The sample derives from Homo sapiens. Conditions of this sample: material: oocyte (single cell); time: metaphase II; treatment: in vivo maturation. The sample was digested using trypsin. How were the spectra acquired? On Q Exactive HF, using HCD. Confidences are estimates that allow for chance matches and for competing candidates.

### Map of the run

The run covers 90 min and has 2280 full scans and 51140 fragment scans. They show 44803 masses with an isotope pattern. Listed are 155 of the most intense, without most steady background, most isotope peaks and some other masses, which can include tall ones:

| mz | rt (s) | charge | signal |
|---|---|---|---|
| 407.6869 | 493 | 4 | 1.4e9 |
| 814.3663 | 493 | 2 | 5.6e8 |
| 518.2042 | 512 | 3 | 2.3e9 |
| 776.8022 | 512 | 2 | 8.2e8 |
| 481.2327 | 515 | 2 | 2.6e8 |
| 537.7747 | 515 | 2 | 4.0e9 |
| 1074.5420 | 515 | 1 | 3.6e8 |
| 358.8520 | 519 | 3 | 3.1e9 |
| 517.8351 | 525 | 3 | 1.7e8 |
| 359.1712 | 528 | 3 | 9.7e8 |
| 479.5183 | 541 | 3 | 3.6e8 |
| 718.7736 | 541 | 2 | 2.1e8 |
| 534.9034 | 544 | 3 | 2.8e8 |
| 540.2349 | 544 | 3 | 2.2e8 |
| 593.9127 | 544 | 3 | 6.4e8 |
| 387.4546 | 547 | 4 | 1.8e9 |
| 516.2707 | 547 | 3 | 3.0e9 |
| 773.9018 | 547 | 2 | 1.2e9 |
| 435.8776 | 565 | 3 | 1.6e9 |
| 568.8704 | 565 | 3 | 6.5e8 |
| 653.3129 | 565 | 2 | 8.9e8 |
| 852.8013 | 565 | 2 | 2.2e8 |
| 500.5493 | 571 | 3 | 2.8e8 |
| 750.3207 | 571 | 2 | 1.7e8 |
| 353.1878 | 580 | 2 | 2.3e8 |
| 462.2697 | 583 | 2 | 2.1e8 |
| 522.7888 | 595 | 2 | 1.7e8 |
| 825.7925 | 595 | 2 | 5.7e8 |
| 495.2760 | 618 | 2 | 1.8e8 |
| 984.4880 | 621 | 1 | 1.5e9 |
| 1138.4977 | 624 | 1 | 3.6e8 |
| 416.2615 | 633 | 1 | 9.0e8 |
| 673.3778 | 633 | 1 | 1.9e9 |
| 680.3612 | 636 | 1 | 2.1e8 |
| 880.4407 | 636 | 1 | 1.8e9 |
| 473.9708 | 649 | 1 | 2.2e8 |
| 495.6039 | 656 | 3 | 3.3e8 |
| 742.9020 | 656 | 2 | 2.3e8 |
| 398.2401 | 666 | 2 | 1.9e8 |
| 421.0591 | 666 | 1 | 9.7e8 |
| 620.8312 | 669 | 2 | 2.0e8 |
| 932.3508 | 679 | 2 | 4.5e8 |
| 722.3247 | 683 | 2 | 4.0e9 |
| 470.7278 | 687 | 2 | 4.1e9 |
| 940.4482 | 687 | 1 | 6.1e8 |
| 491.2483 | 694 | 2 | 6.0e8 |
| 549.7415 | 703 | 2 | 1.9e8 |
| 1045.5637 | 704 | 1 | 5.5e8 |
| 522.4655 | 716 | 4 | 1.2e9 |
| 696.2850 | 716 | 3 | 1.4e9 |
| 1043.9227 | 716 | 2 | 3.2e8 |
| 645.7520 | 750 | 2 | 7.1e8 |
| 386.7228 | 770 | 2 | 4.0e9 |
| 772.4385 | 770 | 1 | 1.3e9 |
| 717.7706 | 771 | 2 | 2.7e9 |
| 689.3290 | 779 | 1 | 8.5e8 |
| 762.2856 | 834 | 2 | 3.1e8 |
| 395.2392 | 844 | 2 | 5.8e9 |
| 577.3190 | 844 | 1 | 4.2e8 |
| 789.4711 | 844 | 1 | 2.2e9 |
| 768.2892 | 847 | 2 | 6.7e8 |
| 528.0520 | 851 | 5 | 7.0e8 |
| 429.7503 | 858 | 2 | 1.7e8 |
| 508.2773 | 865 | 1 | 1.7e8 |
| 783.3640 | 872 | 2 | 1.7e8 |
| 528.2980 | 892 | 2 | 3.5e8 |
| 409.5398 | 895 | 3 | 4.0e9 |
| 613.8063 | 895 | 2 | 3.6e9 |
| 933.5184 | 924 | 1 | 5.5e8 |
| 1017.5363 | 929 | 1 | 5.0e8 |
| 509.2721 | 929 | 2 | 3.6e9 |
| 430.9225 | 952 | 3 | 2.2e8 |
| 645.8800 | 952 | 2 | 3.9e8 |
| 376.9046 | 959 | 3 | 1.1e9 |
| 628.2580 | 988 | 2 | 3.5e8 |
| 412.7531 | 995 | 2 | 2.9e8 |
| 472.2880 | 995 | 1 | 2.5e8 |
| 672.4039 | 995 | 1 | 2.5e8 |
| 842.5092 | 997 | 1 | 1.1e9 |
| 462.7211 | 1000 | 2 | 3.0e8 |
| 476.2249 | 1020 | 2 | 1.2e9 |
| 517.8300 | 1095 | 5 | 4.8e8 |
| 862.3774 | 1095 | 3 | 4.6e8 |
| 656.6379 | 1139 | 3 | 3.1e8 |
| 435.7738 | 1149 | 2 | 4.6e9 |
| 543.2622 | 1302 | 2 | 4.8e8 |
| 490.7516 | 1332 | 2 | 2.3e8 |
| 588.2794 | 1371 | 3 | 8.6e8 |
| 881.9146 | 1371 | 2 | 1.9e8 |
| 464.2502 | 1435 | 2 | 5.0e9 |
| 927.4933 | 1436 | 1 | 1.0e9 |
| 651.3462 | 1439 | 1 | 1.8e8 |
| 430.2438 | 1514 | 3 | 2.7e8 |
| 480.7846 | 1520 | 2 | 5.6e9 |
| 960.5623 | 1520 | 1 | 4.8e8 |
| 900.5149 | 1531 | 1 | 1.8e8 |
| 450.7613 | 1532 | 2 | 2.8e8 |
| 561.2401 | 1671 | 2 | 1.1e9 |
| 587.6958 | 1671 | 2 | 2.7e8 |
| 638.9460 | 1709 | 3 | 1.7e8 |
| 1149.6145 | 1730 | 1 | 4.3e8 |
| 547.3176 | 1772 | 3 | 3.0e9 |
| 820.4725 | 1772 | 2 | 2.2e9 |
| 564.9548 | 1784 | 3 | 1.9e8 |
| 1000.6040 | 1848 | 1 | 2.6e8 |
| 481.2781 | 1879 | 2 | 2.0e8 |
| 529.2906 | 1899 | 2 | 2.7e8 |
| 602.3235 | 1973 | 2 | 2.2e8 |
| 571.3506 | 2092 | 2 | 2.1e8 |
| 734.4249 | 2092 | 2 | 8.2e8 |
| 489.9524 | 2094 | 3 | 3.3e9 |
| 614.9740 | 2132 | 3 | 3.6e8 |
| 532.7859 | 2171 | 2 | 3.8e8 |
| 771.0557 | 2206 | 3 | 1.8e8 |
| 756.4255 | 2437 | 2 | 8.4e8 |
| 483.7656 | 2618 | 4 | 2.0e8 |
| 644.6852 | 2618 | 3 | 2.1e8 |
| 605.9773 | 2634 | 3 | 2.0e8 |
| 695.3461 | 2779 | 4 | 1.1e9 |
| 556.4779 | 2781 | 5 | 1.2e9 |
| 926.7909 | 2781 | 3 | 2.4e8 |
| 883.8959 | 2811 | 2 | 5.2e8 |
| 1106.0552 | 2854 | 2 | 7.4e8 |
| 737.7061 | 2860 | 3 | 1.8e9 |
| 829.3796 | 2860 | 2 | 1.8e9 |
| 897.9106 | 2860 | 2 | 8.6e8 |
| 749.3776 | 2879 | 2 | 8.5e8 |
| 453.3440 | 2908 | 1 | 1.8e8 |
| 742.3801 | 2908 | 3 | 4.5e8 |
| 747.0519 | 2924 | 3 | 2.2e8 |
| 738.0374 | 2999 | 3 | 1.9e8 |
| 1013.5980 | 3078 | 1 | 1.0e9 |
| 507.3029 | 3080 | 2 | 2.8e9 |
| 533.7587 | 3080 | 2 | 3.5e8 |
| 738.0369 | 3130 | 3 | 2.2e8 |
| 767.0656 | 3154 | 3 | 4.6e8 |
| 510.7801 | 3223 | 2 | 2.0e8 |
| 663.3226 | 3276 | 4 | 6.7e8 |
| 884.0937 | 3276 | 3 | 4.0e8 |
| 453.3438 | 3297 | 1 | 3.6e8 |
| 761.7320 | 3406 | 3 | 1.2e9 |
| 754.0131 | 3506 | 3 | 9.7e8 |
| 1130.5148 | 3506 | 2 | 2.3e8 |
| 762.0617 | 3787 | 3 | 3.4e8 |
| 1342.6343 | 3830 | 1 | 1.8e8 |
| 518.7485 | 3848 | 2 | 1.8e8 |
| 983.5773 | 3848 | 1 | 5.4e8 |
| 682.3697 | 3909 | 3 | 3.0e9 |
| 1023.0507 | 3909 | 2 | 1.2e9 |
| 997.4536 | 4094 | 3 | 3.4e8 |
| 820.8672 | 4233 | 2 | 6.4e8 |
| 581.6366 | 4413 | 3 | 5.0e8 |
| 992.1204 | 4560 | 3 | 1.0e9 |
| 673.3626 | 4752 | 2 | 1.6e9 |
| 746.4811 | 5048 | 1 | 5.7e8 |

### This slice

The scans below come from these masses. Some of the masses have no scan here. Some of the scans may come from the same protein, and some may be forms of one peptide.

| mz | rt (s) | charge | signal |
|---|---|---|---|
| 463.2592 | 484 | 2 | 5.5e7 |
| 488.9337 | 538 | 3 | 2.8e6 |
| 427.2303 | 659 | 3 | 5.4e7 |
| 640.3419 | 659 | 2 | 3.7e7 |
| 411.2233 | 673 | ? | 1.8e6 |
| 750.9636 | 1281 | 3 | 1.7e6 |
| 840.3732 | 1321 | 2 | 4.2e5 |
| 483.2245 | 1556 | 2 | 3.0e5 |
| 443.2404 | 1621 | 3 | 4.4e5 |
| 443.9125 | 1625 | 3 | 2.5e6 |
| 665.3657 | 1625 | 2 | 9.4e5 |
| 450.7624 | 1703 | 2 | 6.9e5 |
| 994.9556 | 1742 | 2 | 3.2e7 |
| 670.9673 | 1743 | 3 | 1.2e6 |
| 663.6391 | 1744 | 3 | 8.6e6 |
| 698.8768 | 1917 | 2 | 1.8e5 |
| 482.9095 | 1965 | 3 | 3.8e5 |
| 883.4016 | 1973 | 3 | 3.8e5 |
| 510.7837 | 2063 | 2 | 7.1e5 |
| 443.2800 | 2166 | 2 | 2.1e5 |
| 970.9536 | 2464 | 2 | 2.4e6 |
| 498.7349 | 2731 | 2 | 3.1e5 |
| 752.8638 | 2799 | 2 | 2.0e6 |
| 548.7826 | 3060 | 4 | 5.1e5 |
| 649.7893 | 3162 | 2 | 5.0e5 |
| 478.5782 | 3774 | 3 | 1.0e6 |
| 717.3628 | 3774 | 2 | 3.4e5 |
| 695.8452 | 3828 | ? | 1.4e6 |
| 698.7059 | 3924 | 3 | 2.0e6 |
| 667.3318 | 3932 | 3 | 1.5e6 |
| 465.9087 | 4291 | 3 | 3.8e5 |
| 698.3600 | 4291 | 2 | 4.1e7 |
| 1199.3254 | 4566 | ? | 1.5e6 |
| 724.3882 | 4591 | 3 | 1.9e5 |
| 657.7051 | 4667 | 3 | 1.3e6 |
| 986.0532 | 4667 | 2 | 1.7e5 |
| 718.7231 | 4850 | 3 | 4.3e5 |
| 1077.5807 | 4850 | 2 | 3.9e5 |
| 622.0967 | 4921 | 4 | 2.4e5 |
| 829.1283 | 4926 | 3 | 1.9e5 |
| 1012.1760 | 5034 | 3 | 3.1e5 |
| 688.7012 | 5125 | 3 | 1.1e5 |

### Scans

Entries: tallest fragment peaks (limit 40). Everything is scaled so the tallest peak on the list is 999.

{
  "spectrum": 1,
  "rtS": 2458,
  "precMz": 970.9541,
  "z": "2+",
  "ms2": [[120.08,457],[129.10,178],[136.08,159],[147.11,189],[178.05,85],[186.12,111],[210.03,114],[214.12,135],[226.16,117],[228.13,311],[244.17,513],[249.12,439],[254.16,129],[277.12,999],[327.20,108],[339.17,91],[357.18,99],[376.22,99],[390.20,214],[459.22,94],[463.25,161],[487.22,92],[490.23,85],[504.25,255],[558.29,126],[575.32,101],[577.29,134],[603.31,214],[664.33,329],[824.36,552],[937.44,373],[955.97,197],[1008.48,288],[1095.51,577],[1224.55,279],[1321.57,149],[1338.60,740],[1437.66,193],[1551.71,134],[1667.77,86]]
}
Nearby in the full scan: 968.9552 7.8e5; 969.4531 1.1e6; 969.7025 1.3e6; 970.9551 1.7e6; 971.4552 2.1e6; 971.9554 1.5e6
Marked peaks: 277.12 [b2], 1338.60 [y12], 1095.51 [y10], 824.36 [y7], 120.08 [immonium F], 249.12 [a2], 937.44 [y8], 664.33 [y6], 228.13 [int LN], 1008.48 [y9], 1224.55 [y11], 504.25 [b4], 390.20 [b3], 603.31 [b5], 1437.66 [y13], 147.11 [y1], 129.10 [y1-H2O], 463.25 [y4], 1321.57 [y12-NH3], 214.12 [int NV], 577.29 [y5], 1551.71 [y14], 186.12 [int NV-CO], 327.20 [int LNV], 575.32 [a5], 376.22 [y3], 357.18 [int ELN], 487.22 [b4-NH3], 339.17 [int ELN-H2O]
Interpretation: FELNVNESALC[Carbamidomethyl]SNSTQK
Match confidence: near certain
Protein: NACHT, LRR and PYD domains-containing protein 11 (NLRP11, P59045)

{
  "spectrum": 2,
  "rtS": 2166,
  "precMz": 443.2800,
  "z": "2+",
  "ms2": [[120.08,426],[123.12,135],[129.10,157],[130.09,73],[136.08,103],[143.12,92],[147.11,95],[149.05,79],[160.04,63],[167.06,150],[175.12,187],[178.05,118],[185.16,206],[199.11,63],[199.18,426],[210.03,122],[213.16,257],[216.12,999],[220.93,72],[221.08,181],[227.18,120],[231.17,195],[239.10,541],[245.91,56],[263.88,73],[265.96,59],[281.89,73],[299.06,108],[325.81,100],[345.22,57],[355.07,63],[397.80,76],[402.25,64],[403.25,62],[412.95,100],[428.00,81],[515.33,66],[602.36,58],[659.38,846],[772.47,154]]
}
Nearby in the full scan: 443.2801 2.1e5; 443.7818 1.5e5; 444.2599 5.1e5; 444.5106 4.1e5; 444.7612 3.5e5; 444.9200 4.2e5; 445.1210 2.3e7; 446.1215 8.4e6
Marked peaks: 659.38 [y6], 199.18 [a2], 175.12 [y1], 772.47 [y7], 227.18 [b2], 515.33 [y4], 402.25 [y3], 602.36 [y5]
Interpretation: LLGSLLNR
Match confidence: near certain
Protein: NACHT, LRR and PYD domains-containing protein 2 (NLRP2, Q9NX02)

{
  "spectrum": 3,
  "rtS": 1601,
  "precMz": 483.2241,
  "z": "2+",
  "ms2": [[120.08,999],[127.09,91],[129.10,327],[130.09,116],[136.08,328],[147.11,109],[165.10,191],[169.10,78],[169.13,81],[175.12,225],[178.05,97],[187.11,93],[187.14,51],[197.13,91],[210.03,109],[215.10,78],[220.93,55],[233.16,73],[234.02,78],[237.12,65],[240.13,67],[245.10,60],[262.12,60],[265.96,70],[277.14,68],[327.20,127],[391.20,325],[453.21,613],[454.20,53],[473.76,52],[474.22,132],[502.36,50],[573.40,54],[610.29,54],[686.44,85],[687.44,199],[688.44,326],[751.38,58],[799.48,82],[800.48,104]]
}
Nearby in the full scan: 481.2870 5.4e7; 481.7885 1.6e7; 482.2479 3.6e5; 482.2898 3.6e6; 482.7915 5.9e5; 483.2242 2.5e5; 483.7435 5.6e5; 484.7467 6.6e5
Marked peaks: none
Interpretation: no confident match

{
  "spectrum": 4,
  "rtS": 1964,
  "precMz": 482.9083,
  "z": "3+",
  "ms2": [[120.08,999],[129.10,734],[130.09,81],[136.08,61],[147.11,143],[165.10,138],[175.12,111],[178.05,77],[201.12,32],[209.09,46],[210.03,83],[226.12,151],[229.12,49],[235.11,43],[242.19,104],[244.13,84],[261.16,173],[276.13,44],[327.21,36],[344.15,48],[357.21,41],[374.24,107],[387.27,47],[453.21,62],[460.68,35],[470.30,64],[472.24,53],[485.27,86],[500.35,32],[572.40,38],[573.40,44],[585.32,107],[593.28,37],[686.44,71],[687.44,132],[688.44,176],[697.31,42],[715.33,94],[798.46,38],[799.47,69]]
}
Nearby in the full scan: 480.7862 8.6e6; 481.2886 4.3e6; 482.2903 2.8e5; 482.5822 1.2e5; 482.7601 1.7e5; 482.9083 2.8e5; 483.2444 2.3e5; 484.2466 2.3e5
Marked peaks: 120.08 [immonium F], 129.10 [y1-H2O], 261.16 [y2], 147.11 [y1], 585.32 [b5], 374.24 [y3], 242.19 [b2], 715.33 [y6], 485.27 [y4-H2O], 244.13 [y2-NH3], 130.09 [y1-NH3], 470.30 [b4], 472.24 [int KIDD], 229.12 [int ID], 344.15 [int IDD], 697.31 [y6-H2O], 357.21 [y3-NH3], 201.12 [int ID-CO]
Interpretation: LKIDDFN[Ammonia-loss]DELNK
Match confidence: likely
Protein: NACHT, LRR and PYD domains-containing protein 2 (NLRP2, Q9NX02), if the peptide is right

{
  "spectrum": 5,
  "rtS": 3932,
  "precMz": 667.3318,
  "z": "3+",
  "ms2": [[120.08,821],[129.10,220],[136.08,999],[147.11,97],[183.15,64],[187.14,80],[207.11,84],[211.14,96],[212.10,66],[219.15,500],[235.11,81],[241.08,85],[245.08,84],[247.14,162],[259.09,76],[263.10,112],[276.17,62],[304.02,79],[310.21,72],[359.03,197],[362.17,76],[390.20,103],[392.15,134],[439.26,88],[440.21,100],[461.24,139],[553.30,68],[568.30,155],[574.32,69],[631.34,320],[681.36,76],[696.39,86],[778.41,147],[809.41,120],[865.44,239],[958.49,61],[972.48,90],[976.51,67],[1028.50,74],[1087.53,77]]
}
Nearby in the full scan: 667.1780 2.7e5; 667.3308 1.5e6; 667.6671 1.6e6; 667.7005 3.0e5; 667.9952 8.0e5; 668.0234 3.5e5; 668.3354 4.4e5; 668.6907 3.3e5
Marked peaks: 136.08 [immonium Y], 120.08 [immonium F], 631.34 [y6], 865.44 [y8], 129.10 [y1-H2O], 778.41 [y7], 461.24 [y4], 809.41 [b8], 390.20 [y3], 440.21 [b4], 147.11 [y1], 972.48 [b9], 439.26 [int PDLI], 207.11 [int SF-CO], 235.11 [int SF], 681.36 [b6], 1028.50 [y9], 574.32 [y5], 553.30 [b5], 212.10 [b2]
Interpretation: NPDLIQAGYYSFGLANEK
Match confidence: near certain
Protein: NACHT, LRR and PYD domains-containing protein 2 (NLRP2, Q9NX02)

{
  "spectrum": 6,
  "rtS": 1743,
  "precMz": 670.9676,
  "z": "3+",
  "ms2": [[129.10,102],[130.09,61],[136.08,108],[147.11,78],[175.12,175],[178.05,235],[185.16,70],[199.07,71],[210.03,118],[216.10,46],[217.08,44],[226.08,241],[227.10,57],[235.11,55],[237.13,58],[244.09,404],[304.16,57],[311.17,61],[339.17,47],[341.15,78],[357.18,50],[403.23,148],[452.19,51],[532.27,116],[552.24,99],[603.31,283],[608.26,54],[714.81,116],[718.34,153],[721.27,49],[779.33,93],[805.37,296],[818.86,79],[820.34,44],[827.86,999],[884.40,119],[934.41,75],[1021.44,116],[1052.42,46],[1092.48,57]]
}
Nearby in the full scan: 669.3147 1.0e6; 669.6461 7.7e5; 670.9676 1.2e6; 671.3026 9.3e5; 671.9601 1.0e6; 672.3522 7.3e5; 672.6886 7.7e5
Marked peaks: none
Interpretation: no confident match

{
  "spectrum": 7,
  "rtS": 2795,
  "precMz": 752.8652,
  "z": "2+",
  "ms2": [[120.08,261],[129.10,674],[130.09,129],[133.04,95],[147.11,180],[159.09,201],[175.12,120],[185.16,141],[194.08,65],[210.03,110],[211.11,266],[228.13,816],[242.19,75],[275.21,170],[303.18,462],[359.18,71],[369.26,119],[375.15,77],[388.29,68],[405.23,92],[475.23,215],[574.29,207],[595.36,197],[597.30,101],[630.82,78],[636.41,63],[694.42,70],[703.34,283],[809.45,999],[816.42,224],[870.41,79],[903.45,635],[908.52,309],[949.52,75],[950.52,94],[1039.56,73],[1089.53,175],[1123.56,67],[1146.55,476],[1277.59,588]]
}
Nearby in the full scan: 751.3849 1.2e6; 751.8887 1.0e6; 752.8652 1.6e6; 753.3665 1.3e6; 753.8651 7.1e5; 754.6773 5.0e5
Marked peaks: 228.13 [b2], 903.45 [y9], 1277.59 [y12], 1146.55 [y11], 303.18 [y3], 703.34 [y7], 211.11 [b2-NH3], 816.42 [y8], 475.23 [y5], 574.29 [y6], 159.09 [immonium W], 1089.53 [y10], 175.12 [y1], 375.15 [int MGW], 359.18 [b3]
Interpretation: VQMGWSIEVGDGAR
Match confidence: near certain
Protein: Zona pellucida sperm-binding protein 2 (ZP2, Q05996)

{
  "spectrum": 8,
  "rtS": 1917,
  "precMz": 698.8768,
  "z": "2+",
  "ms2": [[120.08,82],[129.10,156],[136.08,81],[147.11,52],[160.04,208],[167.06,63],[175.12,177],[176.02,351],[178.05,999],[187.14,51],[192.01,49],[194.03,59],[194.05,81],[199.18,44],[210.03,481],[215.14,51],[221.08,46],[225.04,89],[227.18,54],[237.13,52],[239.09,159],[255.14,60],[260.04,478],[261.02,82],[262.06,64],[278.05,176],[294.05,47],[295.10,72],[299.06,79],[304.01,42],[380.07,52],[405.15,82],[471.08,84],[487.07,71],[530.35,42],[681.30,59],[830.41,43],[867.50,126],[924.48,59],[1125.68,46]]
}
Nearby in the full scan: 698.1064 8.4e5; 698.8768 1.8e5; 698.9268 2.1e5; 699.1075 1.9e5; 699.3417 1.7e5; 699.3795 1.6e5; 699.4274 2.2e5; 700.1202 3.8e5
Marked peaks: 175.12 [y1]
Interpretation: VPALLENQVEER
Match confidence: long shot
Other possibilities: SPREGRPNQSLR (long shot)
Another sequence also explains some of the peaks.
Protein: Serine/threonine-protein kinase RIO1 (RIOK1, Q9BRS2), if the peptide is right

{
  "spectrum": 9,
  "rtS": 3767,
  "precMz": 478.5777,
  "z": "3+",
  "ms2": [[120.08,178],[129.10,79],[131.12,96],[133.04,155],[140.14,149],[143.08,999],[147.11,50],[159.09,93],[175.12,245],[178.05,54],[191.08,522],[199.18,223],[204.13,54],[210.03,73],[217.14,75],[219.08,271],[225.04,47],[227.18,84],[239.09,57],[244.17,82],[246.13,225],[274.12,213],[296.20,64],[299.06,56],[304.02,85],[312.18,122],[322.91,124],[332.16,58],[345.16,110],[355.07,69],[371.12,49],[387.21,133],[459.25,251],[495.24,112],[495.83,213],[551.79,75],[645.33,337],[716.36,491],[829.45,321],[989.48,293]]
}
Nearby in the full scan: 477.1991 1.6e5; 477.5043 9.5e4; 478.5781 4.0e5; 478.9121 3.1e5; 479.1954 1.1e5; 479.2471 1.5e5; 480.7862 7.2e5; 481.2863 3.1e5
Marked peaks: 191.08 [a2], 716.36 [y5], 645.33 [y4], 829.45 [y6], 989.48 [y7], 219.08 [b2], 459.25 [y3], 175.12 [y1], 246.13 [int LC[Carbamidomethyl]-CO], 199.18 [int LL-CO], 274.12 [int LC[Carbamidomethyl]], 120.08 [immonium F], 133.04 [immonium C(cam)], 387.21 [int LLC[Carbamidomethyl]], 312.18 [y2], 495.24 [y7 2+], 345.16 [int C[Carbamidomethyl]LA], 159.09 [immonium W], 227.18 [int LL], 551.79 [y8 2+], 332.16 [b3]
Interpretation: SMLLC[Carbamidomethyl]LAWFHR
Match confidence: near certain
Protein: Oocyte-expressed protein homolog (OOEP, A6NGQ2)

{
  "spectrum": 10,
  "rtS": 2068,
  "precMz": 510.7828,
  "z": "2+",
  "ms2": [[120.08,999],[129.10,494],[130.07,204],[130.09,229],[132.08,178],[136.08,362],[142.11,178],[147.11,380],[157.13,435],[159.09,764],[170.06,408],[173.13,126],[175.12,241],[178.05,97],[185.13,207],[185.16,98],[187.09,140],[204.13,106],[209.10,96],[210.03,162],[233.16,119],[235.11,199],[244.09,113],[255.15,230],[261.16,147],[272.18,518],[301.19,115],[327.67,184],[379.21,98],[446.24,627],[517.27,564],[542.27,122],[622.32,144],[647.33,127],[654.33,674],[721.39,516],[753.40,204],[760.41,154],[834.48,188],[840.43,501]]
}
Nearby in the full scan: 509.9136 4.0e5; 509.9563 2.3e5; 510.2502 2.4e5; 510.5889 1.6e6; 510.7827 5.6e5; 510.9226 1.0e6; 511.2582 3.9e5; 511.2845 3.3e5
Marked peaks: 159.09 [immonium W], 272.18 [a2], 721.39 [y6], 129.10 [y1-H2O], 147.11 [y1], 130.09 [y1-NH3], 834.48 [y7], 622.32 [y5]
Interpretation: WIVC[Carbamidomethyl]TTLK
Match confidence: near certain
Protein: NACHT, LRR and PYD domains-containing protein 2 (NLRP2, Q9NX02) (or a close relative)

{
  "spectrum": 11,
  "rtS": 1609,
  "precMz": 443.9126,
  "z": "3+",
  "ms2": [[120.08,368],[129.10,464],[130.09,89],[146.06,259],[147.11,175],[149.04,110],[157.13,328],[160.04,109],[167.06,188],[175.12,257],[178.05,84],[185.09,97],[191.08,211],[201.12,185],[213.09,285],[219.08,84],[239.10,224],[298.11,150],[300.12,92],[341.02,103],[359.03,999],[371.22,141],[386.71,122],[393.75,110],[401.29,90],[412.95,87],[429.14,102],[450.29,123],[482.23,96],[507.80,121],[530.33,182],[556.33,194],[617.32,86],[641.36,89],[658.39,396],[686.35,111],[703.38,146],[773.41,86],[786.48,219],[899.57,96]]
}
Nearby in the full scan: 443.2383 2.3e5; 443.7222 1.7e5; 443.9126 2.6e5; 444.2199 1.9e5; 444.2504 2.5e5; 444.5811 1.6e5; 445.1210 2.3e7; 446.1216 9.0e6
Marked peaks: 658.39 [y5], 175.12 [y1], 786.48 [y6], 191.08 [a2], 556.33 [y9 2+], 530.33 [y4], 371.22 [y9 3+], 450.29 [y7 2+], 507.80 [y8 2+], 393.75 [y6 2+], 899.57 [y7], 300.12 [int SPD], 401.29 [y3], 641.36 [y5-NH3], 219.08 [b2]
Interpretation: MSPDIKQELLR
Match confidence: near certain
Protein: NACHT, LRR and PYD domains-containing protein 2 (NLRP2, Q9NX02)

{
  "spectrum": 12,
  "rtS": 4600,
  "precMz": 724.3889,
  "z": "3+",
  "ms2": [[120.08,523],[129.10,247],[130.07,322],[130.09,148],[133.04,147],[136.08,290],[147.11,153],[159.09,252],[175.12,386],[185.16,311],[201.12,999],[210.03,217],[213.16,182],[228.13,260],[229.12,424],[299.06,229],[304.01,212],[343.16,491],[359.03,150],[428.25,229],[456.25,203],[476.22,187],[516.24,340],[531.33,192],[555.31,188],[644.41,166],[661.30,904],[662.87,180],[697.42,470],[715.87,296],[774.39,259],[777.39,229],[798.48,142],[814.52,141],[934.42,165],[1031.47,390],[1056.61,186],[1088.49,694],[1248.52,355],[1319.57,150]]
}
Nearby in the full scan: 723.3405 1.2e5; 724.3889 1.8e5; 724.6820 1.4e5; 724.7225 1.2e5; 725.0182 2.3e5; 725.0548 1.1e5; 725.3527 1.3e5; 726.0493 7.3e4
Marked peaks: 697.42 [y7], 129.10 [y1-H2O], 555.31 [y11-H2O 2+], 147.11 [y1], 130.09 [y1-NH3], 798.48 [y8]
Interpretation: NDM[Oxidation]LLNINVESLTPPVASVK at M+1
Match confidence: toss-up
Protein: Zona pellucida sperm-binding protein 2 (ZP2, Q05996), if the peptide is right

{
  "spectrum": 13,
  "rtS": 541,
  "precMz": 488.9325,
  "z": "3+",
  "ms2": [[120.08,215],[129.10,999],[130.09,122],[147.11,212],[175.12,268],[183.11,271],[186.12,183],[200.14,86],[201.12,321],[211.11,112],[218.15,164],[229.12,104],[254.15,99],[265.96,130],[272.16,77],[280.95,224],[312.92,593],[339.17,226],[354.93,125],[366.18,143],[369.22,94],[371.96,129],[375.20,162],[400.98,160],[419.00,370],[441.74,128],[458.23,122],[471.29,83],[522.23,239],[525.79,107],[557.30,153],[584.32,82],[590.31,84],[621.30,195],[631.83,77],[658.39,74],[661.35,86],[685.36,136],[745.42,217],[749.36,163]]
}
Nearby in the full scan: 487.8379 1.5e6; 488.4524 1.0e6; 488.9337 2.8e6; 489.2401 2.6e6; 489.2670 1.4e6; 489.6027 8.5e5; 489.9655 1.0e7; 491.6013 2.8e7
Marked peaks: 175.12 [y1], 745.42 [y6], 186.12 [b2], 441.74 [y7 2+], 525.79 [y9 2+], 631.83 [y11-NH3 2+], 658.39 [y5]
Interpretation: GKQTPAHSLEQLR
Match confidence: very likely
Protein: Oocyte-expressed protein homolog (OOEP, A6NGQ2)

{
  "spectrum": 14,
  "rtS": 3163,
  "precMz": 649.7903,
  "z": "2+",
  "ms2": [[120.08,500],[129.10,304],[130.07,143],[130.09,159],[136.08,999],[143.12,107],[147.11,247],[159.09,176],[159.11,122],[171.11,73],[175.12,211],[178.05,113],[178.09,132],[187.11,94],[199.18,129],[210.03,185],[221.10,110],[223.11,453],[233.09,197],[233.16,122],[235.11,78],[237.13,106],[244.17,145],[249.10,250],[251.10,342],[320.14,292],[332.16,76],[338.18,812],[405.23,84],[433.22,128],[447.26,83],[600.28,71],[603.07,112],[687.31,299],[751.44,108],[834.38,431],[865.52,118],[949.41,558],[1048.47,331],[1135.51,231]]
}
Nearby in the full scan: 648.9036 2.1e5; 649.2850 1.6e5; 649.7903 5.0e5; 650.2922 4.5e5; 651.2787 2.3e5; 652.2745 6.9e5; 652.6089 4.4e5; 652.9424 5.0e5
Marked peaks: 136.08 [immonium Y], 338.18 [y2], 949.41 [y7], 120.08 [immonium F], 223.11 [a2], 834.38 [y6], 251.10 [b2], 1048.47 [y8], 687.31 [y5], 1135.51 [y9], 175.12 [y1], 233.09 [b2-H2O], 159.11 [int SV-CO], 187.11 [int SV], 235.11 [int FS], 332.16 [b3-H2O], 600.28 [y4]
Interpretation: YSVDFSFDYR
Match confidence: near certain
Protein: Protein disulfide-isomerase A4 (PDIA4, P13667)

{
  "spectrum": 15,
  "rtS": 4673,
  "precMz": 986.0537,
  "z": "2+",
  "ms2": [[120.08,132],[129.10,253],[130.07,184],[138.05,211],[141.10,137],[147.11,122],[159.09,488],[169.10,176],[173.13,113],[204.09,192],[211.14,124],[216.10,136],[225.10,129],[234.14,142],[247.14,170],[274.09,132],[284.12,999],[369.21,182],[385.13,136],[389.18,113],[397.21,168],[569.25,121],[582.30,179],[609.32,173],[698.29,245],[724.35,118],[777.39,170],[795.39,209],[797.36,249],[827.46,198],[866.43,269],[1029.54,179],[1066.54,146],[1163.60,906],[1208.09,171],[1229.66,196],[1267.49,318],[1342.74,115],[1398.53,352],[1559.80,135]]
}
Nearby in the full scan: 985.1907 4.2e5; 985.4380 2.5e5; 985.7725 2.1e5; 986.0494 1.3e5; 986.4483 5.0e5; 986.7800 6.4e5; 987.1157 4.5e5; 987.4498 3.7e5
Marked peaks: 129.10 [y1-H2O], 827.46 [y15 2+], 1229.66 [y11], 1029.54 [y9], 247.14 [b2], 120.08 [immonium F], 147.11 [y1], 1342.74 [y12]
Interpretation: VFAPTLLTVAVHFEEVAK
Match confidence: very likely
Protein: Afamin (AFM, P43652)

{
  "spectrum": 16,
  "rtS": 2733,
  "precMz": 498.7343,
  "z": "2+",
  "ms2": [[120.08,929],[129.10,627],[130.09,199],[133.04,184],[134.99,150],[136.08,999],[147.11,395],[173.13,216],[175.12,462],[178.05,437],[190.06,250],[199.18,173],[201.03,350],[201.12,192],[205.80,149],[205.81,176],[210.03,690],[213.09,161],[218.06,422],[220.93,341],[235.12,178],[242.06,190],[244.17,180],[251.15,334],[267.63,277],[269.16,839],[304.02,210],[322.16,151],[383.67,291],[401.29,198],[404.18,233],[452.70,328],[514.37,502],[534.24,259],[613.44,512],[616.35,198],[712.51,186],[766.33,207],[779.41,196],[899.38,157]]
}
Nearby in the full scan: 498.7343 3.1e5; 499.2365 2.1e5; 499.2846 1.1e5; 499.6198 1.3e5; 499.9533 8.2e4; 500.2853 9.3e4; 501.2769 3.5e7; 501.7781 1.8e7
Marked peaks: 136.08 [immonium Y], 120.08 [immonium F], 269.16 [y2], 218.06 [b2], 251.15 [y2-H2O], 190.06 [a2], 616.35 [y5], 779.41 [y6], 133.04 [immonium C(cam)]
Interpretation: GC[Carbamidomethyl]YSFIHL
Match confidence: likely
Protein: NACHT, LRR and PYD domains-containing protein 2 (NLRP2, Q9NX02) (or a close relative), if the peptide is right

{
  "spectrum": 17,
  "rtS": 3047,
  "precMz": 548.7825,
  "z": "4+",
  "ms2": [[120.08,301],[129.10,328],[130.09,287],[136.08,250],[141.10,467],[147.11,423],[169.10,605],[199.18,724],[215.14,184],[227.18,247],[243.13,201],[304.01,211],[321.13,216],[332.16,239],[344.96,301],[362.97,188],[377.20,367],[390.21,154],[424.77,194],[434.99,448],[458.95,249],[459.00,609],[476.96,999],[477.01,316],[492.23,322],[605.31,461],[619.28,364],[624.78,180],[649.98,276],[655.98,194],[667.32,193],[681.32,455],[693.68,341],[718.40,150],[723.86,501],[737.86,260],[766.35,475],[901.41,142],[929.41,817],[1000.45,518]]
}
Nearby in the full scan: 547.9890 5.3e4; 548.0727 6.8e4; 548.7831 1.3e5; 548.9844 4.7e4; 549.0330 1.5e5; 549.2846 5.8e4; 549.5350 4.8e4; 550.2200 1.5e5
Marked peaks: 199.18 [a2], 605.31 [y5], 681.32 [b11 2+], 147.11 [y1], 377.20 [y3], 693.68 [y17 3+], 129.10 [y1-H2O], 492.23 [y4], 130.09 [y1-NH3], 737.86 [b12 2+], 227.18 [b2], 655.98 [y16 3+], 718.40 [y6]
Interpretation: LLEEIEEKNPQLIIDTEK + a calcium ion in place of two protons (+37.947 Da) (site open)
Match confidence: toss-up
Protein: NACHT, LRR and PYD domains-containing protein 2 (NLRP2, Q9NX02), if the peptide is right

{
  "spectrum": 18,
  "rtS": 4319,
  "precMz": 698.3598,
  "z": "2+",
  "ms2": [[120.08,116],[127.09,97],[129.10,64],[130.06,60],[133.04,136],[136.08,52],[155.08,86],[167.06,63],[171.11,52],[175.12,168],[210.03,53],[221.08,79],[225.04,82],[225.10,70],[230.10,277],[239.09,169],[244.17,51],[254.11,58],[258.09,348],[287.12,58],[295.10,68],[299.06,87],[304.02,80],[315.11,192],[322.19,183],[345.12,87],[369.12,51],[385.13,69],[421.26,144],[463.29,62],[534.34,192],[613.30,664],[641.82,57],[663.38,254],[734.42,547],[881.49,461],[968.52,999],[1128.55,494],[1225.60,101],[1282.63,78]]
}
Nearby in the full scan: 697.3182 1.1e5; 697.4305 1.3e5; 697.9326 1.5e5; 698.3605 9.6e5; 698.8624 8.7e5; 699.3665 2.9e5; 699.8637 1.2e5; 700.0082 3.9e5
Marked peaks: 968.52 [y8], 613.30 [y10 2+], 734.42 [y6], 1128.55 [y9], 881.49 [y7], 258.09 [int PC[Carbamidomethyl]], 230.10 [int PC[Carbamidomethyl]-CO], 663.38 [y5], 534.34 [y4], 315.11 [int GPC[Carbamidomethyl]], 322.19 [y2], 175.12 [y1], 421.26 [y3], 133.04 [immonium C(cam)], 120.08 [immonium F], 1225.60 [y10], 127.09 [int GP-CO], 345.12 [int PC[Carbamidomethyl]S], 155.08 [int GP], 1282.63 [y11], 641.82 [y11 2+], 171.11 [b2]
Interpretation: LGPC[Carbamidomethyl]SFAELVFR
Match confidence: near certain
Protein: NACHT, LRR and PYD domains-containing protein 2 (NLRP2, Q9NX02)

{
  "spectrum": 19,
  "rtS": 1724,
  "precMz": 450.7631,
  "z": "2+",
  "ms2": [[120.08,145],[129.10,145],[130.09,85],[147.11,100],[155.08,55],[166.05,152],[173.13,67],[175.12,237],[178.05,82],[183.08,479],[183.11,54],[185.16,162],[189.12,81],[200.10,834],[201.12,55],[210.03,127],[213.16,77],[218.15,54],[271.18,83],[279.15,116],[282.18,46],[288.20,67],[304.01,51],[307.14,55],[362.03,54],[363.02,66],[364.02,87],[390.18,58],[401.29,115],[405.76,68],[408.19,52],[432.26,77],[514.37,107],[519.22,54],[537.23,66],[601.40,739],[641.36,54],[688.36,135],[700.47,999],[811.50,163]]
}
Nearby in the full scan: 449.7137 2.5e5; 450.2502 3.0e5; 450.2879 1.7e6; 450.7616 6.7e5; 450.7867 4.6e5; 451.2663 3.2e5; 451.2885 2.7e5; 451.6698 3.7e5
Marked peaks: none
Interpretation: no confident match

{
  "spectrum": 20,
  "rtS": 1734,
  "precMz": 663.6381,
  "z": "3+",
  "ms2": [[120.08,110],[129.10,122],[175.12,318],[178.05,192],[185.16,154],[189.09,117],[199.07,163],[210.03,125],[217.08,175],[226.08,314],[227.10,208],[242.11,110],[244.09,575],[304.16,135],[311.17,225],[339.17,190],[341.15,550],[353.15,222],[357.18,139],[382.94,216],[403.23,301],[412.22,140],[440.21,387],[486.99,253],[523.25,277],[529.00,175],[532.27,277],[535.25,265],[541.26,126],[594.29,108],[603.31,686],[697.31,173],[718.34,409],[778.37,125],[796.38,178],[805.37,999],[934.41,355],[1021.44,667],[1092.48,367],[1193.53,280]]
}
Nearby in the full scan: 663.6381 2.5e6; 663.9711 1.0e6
Marked peaks: 805.37 [y7], 603.31 [y5], 1021.44 [y9], 244.09 [b2], 341.15 [int PEN], 718.34 [y6], 440.21 [int PENV], 1092.48 [y10], 934.41 [y8], 175.12 [y1], 226.08 [b2-H2O], 403.23 [y3], 1193.53 [y11], 532.27 [y4], 227.10 [int PE], 339.17 [b3-H2O], 796.38 [b7], 217.08 [int SE], 697.31 [b6], 199.07 [int SE-H2O], 357.18 [b3], 304.16 [y2], 541.26 [int PENVT], 778.37 [b7-H2O], 189.09 [int SE-CO]
Interpretation: ENLPENVTASESDAEVER
Match confidence: near certain
Protein: NACHT, LRR and PYD domains-containing protein 2 (NLRP2, Q9NX02)

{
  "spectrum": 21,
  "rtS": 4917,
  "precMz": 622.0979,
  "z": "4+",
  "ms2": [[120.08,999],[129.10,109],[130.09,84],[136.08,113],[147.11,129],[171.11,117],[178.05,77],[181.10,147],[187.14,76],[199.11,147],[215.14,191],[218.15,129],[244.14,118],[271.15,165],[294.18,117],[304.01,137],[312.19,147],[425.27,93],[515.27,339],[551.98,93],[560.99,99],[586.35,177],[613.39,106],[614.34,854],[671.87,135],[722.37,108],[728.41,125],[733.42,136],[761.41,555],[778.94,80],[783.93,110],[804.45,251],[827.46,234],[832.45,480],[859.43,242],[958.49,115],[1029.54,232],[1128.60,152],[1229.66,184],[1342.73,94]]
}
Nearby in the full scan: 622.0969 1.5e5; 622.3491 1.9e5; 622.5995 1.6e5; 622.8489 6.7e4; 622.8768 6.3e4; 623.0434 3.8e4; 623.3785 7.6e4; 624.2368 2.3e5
Relative to scan 15, the neutral mass is about 514.27 Da heavier. Recurring here: that scan's y1, y9, y11, y12 and y15 2+. Shifted by that mass: that scan's b2 to 761.41 (b6 here).
Marked peaks: 120.08 [immonium F], 614.34 [b5], 761.41 [b6], 832.45 [b7], 515.27 [b4], 804.45 [a7], 859.43 [y7], 827.46 [y15 2+], 1029.54 [y9], 215.14 [int TL], 1229.66 [y11], 586.35 [a5], 271.15 [b2], 1128.60 [y10], 312.19 [int PTL], 199.11 [int PT], 181.10 [int PT-H2O], 733.42 [a6], 671.87 [y12 2+], 218.15 [y2], 147.11 [y1], 728.41 [y13 2+], 171.11 [int VA], 294.18 [int PTL-H2O], 958.49 [y8], 129.10 [y1-H2O], 722.37 [y6], 1342.73 [y12], 551.98 [y15 3+], 425.27 [int PTLL], 130.09 [y1-NH3], 778.94 [y14 2+], 187.14 [int TL-CO]
Interpretation: RNPFVFAPTLLTVAVHFEEVAK
Match confidence: near certain
Protein: Afamin (AFM, P43652)

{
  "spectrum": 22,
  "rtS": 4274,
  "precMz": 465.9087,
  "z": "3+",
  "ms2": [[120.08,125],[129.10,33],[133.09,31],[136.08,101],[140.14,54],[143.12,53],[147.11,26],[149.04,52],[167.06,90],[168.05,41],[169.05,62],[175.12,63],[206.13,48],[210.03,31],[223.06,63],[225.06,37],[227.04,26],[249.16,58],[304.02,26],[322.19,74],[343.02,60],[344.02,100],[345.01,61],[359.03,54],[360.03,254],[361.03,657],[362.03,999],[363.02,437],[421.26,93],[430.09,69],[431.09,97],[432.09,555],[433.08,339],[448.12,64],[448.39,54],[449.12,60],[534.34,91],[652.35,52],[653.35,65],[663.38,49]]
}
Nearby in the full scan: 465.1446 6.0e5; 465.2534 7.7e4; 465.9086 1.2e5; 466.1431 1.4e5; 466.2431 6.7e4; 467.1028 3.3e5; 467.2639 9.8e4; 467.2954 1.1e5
The same neutral mass as scan 18, at another charge. Recurring here: that scan's y1, y2, y3, y4 and y5.
Marked peaks: 120.08 [immonium F], 421.26 [y3], 534.34 [y4], 322.19 [y2], 175.12 [y1], 143.12 [a2], 663.38 [y5]
Interpretation: LGPC[Carbamidomethyl]SFAELVFR
Match confidence: very likely
Protein: NACHT, LRR and PYD domains-containing protein 2 (NLRP2, Q9NX02)

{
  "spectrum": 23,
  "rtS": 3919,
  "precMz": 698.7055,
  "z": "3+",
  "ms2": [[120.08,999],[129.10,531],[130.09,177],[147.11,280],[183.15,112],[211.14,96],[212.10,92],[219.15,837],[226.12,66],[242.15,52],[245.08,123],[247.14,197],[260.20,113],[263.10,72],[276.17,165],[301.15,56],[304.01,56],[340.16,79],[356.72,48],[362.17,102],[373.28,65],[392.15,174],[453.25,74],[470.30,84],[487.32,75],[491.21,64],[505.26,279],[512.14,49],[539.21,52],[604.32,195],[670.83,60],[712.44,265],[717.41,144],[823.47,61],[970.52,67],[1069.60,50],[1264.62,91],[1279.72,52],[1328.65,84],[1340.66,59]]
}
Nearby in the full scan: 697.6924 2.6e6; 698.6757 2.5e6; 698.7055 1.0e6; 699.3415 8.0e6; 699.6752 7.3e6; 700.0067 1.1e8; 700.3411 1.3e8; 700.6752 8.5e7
Marked peaks: 505.26 [y4], 604.32 [y5], 717.41 [y6], 212.10 [b3-H2O], 1264.62 [b12], 670.83 [y11 2+], 1340.66 [y11], 301.15 [b4]
Interpretation: ASAALQLVHEDEILVGLC[Carbamidomethyl]R
Match confidence: very likely
Protein: NACHT, LRR and PYD domains-containing protein 11 (NLRP11, P59045)

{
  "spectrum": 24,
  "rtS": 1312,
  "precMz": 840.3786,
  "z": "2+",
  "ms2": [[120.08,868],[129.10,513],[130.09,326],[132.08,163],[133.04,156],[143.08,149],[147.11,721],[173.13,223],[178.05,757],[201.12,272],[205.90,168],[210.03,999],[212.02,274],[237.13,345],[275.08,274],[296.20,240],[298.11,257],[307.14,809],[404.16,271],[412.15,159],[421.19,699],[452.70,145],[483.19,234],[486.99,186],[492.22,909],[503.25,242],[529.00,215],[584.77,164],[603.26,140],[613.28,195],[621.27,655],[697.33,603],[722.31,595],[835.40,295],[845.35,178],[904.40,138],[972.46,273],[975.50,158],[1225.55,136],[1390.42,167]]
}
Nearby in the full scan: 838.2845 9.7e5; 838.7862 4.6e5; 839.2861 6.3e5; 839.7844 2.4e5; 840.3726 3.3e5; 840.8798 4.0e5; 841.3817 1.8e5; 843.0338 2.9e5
Marked peaks: 492.22 [y4], 307.14 [y2], 147.11 [y1], 421.19 [y3], 621.27 [y5], 722.31 [y6], 129.10 [y1-H2O], 130.09 [y1-NH3], 835.40 [y7], 275.08 [int NC[Carbamidomethyl]], 972.46 [y8], 201.12 [b2], 404.16 [y3-NH3], 296.20 [b3-H2O], 173.13 [a2], 845.35 [b7], 133.04 [immonium C(cam)], 603.26 [y5-H2O]
Interpretation: LSLENC[Trioxidation]HLTEANC[Carbamidomethyl]K
Match confidence: very likely
Protein: NACHT, LRR and PYD domains-containing protein 2 (NLRP2, Q9NX02)

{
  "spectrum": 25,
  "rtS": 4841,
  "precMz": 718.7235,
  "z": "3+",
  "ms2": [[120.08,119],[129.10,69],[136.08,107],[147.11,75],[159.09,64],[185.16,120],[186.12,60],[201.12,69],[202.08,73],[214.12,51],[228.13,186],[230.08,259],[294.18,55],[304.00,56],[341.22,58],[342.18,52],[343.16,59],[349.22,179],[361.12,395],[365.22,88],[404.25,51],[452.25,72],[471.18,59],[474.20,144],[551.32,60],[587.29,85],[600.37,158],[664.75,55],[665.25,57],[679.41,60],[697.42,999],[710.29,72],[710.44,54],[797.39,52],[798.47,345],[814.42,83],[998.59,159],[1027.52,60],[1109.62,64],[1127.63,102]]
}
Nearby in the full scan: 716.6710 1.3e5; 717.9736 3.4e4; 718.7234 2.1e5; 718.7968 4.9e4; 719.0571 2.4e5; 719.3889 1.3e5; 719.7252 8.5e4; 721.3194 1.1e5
Marked peaks: 697.42 [y7], 361.12 [b3], 798.47 [y8], 230.08 [b2], 228.13 [int LN], 349.22 [y7 2+], 998.59 [y10], 600.37 [y6], 474.20 [b4], 1127.63 [y11], 365.22 [int PPVA], 587.29 [b5], 814.42 [b7], 147.11 [y1], 202.08 [a2], 452.25 [int PPVAS], 129.10 [y1-H2O], 201.12 [int SL], 1109.62 [y11-H2O], 551.32 [int PPVASV], 679.41 [y7-H2O], 186.12 [int NV-CO], 1027.52 [b9], 343.16 [int NVE], 341.22 [int LLN], 294.18 [int PPV], 797.39 [b7-NH3], 342.18 [int NIN], 404.25 [y4], 214.12 [int NV]
Interpretation: NDMLLNINVESLTPPVASVK
Match confidence: near certain
Protein: Zona pellucida sperm-binding protein 2 (ZP2, Q05996)

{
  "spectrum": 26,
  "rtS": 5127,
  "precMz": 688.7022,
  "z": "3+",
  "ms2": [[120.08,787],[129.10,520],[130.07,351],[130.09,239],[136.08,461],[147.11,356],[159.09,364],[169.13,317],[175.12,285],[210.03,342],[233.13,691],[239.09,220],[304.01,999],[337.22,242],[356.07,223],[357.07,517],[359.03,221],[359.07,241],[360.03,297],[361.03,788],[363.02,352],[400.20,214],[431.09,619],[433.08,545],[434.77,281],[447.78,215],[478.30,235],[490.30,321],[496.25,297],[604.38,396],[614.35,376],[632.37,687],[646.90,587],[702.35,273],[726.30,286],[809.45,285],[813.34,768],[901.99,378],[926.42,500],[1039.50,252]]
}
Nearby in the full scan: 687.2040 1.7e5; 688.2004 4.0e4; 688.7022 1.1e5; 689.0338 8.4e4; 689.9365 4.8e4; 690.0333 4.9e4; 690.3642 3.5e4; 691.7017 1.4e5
Marked peaks: 120.08 [immonium F], 813.34 [y7], 926.42 [y8], 496.25 [y4], 726.30 [y6], 175.12 [y1], 702.35 [b7], 1039.50 [y9], 478.30 [int PGPIL]
Interpretation: M[Oxidation]TVSLPGPILLLSDDSSFR
Match confidence: very likely
Protein: Zona pellucida sperm-binding protein 2 (ZP2, Q05996)

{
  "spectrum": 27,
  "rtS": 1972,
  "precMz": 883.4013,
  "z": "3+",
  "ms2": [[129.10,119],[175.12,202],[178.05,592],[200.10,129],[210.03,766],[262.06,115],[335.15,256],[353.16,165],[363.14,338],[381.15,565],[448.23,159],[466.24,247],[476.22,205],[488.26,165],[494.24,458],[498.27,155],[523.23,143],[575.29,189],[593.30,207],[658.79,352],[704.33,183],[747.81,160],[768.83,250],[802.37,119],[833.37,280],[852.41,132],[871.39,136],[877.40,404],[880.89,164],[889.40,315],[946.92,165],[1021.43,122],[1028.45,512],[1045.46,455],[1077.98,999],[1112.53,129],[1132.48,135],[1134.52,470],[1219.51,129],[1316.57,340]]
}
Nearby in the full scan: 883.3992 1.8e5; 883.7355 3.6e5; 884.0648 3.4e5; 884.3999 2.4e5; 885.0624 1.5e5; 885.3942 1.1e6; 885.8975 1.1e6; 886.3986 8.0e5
Marked peaks: none
Interpretation: none found

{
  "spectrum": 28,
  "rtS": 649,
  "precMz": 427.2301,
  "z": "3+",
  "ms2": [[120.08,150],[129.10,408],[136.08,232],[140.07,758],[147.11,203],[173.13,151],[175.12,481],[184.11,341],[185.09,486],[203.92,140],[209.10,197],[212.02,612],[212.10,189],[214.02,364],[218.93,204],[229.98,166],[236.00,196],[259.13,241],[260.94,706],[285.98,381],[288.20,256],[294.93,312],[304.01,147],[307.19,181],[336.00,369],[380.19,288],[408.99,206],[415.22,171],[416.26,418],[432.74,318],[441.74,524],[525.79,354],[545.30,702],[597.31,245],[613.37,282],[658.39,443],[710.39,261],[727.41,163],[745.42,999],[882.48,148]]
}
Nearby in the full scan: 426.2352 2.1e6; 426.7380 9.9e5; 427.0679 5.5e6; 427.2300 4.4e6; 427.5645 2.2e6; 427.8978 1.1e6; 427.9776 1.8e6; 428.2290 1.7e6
Relative to scan 13, this peptide measures about 185.11 Da lighter. Recurring here: that scan's y1, y5, y6, y7 2+ and y9 2+.
Marked peaks: 745.42 [y6], 545.30 [y4], 441.74 [y7 2+], 175.12 [y1], 658.39 [y5], 416.26 [y3], 525.79 [y9 2+], 432.74 [y7-H2O 2+], 380.19 [b4-H2O], 288.20 [y2], 259.13 [b5-H2O 2+], 209.10 [int AH], 212.10 [b2-H2O], 727.41 [y6-H2O], 882.48 [y7]
Interpretation: QTPAHSLEQLR
Match confidence: near certain
Protein: Oocyte-expressed protein homolog (OOEP, A6NGQ2)

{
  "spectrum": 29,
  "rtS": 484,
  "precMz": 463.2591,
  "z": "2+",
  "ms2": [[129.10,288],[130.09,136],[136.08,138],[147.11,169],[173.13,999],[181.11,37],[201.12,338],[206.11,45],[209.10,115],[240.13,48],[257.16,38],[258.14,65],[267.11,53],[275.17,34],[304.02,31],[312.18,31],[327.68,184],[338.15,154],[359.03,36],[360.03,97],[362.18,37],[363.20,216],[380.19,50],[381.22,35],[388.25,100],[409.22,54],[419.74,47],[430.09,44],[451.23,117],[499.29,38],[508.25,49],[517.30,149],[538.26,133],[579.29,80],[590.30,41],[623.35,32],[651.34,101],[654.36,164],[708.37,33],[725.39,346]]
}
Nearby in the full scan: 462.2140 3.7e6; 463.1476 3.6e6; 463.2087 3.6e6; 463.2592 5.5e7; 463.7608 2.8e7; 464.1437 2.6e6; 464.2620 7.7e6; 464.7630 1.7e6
Marked peaks: 173.13 [a2], 725.39 [y6], 201.12 [b2], 129.10 [y1-H2O], 363.20 [y6 2+], 327.68 [y5 2+], 147.11 [y1], 654.36 [y5], 338.15 [int AHE], 517.30 [y4], 130.09 [y1-NH3], 538.26 [b5], 451.23 [int LAHE], 209.10 [int AH], 651.34 [b6], 388.25 [y3], 258.14 [y2-NH3], 409.22 [b4], 267.11 [int HE], 380.19 [int HEL], 508.25 [int HELQ], 419.74 [y7 2+], 499.29 [y4-H2O], 257.16 [y2-H2O], 362.18 [int HEL-H2O], 181.11 [int AH-CO], 381.22 [a4], 275.17 [y2], 708.37 [y6-NH3], 623.35 [a6]
Interpretation: SLAHELQK
Match confidence: near certain
Protein: NACHT, LRR and PYD domains-containing protein 2 (NLRP2, Q9NX02)

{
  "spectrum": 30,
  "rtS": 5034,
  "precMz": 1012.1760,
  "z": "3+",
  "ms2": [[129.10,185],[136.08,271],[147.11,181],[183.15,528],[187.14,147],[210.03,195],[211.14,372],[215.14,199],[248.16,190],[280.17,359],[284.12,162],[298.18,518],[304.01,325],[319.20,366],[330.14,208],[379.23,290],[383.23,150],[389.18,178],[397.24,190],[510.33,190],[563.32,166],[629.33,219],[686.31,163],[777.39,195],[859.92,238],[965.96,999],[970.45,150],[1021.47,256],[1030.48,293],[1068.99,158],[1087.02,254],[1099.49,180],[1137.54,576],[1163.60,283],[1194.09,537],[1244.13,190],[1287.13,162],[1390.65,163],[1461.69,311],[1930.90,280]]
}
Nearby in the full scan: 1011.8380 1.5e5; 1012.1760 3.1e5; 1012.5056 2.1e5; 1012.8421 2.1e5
Marked peaks: 965.96 [y17 2+], 1137.54 [y20 2+], 1194.09 [y21 2+], 183.15 [int PL-CO], 298.18 [int SPL], 211.14 [int PL], 319.20 [y3], 280.17 [int SPL-H2O], 1461.69 [y12], 1030.48 [y18 2+], 1930.90 [y17], 136.08 [immonium Y], 1021.47 [y18-H2O 2+], 1087.02 [y19 2+], 859.92 [y15 2+], 629.33 [b6-H2O], 330.14 [b3-H2O], 215.14 [int LT], 397.24 [int PLSV], 248.16 [y2], 510.33 [int PLSVL], 129.10 [y1-H2O], 147.11 [y1], 1099.49 [y9], 563.32 [y5], 1390.65 [y11], 1287.13 [y23 2+], 970.45 [y8], 187.14 [int LT-CO]
Interpretation: YSPLSVLTIEPDGSIAYKEYEDMIATK at M+1
Match confidence: near certain
Protein: Growth/differentiation factor 9 (GDF9, O60383)

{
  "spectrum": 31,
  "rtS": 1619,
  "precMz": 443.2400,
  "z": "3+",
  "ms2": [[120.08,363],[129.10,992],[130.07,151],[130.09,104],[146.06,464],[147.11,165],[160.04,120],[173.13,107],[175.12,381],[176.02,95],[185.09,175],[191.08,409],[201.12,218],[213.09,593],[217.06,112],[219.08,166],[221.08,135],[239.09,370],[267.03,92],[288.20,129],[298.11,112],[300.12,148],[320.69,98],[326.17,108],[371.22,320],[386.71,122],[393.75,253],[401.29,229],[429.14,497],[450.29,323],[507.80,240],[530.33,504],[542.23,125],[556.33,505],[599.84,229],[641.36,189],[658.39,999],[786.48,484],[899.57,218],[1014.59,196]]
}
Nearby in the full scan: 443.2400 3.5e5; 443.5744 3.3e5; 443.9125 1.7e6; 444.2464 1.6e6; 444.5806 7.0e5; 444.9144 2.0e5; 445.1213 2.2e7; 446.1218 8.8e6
Compared with scan 11, the neutral mass is about 2.02 Da lighter. Recurring here: scan 11's y5, y6, y6 2+, y7, y7 2+, y8 2+, y9 2+ and y9 3+. Moved by the same mass: that scan's b2 to 217.06.
Marked peaks: 658.39 [y5], 213.09 [int PD], 556.33 [y9 2+], 530.33 [y4], 429.14 [b4], 786.48 [y6], 175.12 [y1], 450.29 [y7 2+], 371.22 [y9 3+], 393.75 [y6 2+], 507.80 [y8 2+], 401.29 [y3], 899.57 [y7], 1014.59 [y8], 641.36 [y5-NH3], 185.09 [int PD-CO], 288.20 [y2], 542.23 [b5], 217.06 [b2], 326.17 [int PDI], 320.69 [y5-H2O 2+]
Interpretation: M[Oxidation]S[Dehydrated]PDIKQELLR
Match confidence: very likely
Protein: NACHT, LRR and PYD domains-containing protein 2 (NLRP2, Q9NX02)

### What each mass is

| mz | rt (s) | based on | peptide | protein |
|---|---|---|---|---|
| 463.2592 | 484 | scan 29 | SLAHELQK | NLRP2 |
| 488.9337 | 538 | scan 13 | GKQTPAHSLEQLR | OOEP |
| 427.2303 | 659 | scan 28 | QTPAHSLEQLR | OOEP |
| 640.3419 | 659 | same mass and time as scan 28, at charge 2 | QTPAHSLEQLR | OOEP |
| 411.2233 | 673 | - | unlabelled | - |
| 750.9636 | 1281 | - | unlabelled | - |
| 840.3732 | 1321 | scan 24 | LSLENC[Trioxidation]HLTEANC[Carbamidomethyl]K | NLRP2 |
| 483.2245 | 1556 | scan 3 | unlabelled | - |
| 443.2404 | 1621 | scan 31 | M[Oxidation]S[Dehydrated]PDIKQELLR | NLRP2 |
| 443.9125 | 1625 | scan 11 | MSPDIKQELLR | NLRP2 |
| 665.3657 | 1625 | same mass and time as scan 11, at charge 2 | MSPDIKQELLR | NLRP2 |
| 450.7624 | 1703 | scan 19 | unlabelled | - |
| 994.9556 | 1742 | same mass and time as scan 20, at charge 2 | ENLPENVTASESDAEVER | NLRP2 |
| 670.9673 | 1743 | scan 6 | unlabelled | - |
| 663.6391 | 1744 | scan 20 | ENLPENVTASESDAEVER | NLRP2 |
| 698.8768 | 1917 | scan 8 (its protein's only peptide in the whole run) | VPALLENQVEER (only a guess) | RIOK1, if the peptide is right (rests on one peptide) |
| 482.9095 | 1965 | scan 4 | LKIDDFN[Ammonia-loss]DELNK (uncertain) | NLRP2, if the peptide is right |
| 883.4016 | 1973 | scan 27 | unlabelled | - |
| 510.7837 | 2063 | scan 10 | WIVC[Carbamidomethyl]TTLK | NLRP2 (or a close relative) |
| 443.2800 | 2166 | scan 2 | LLGSLLNR | NLRP2 |
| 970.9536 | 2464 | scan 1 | FELNVNESALC[Carbamidomethyl]SNSTQK | NLRP11 |
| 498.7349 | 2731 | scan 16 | GC[Carbamidomethyl]YSFIHL (uncertain) | NLRP2 (or a close relative), if the peptide is right |
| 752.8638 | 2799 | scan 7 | VQMGWSIEVGDGAR | ZP2 |
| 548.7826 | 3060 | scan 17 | LLEEIEEKNPQLIIDTEK + a calcium ion in place of two protons (+37.947 Da) (site open) (only a guess) | NLRP2, if the peptide is right |
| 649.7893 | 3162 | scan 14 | YSVDFSFDYR | PDIA4 |
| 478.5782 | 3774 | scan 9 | SMLLC[Carbamidomethyl]LAWFHR | OOEP |
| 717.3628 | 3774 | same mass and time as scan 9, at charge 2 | SMLLC[Carbamidomethyl]LAWFHR | OOEP |
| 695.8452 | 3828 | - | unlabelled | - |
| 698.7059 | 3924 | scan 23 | ASAALQLVHEDEILVGLC[Carbamidomethyl]R | NLRP11 |
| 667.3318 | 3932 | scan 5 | NPDLIQAGYYSFGLANEK | NLRP2 |
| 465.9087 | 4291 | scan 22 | LGPC[Carbamidomethyl]SFAELVFR | NLRP2 |
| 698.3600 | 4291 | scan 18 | LGPC[Carbamidomethyl]SFAELVFR | NLRP2 |
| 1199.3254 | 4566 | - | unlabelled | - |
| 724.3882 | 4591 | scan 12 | NDM[Oxidation]LLNINVESLTPPVASVK at M+1 (uncertain) | ZP2, if the peptide is right |
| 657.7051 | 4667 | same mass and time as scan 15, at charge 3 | VFAPTLLTVAVHFEEVAK | AFM |
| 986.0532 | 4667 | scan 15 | VFAPTLLTVAVHFEEVAK | AFM |
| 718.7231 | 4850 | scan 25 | NDMLLNINVESLTPPVASVK | ZP2 |
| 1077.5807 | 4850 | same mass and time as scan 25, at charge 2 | NDMLLNINVESLTPPVASVK | ZP2 |
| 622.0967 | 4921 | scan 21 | RNPFVFAPTLLTVAVHFEEVAK | AFM |
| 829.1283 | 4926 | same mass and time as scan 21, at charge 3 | RNPFVFAPTLLTVAVHFEEVAK | AFM |
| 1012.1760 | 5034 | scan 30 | YSPLSVLTIEPDGSIAYKEYEDMIATK at M+1 | GDF9 |
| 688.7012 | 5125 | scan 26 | M[Oxidation]TVSLPGPILLLSDDSSFR | ZP2 |

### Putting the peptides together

- Scans 1 and 23: 2 peptides of NACHT, LRR and PYD domains-containing protein 11 (NLRP11, P59045). These scans cover residues 236-252 and 319-337 of its 1033 residues.
- Scans 2, 5, 10, 11, 18, 20, 22, 24, 29 and 31: 8 peptides of NACHT, LRR and PYD domains-containing protein 2 (NLRP2, Q9NX02). These scans cover residues 34-41, 253-264, 317-324, 402-409, 547-564, 577-587, 660-677 and 845-858 of its 1062 residues. 1 of the peptides could also come from a close relative. Scans 4, 16 and 17 may belong here too.
- Scans 7, 25 and 26: 3 peptides of Zona pellucida sperm-binding protein 2 (ZP2, Q05996). These scans cover residues 180-193, 470-489 and 652-670 of its 745 residues. Scan 12 may belong here too.
- Scans 9, 13 and 28: 3 peptides of Oocyte-expressed protein homolog (OOEP, A6NGQ2). These scans cover residues 13-25 and 108-118 of its 149 residues.
- Scans 15 and 21: 2 peptides of Afamin (AFM, P43652). These scans cover residues 169-190 of its 599 residues.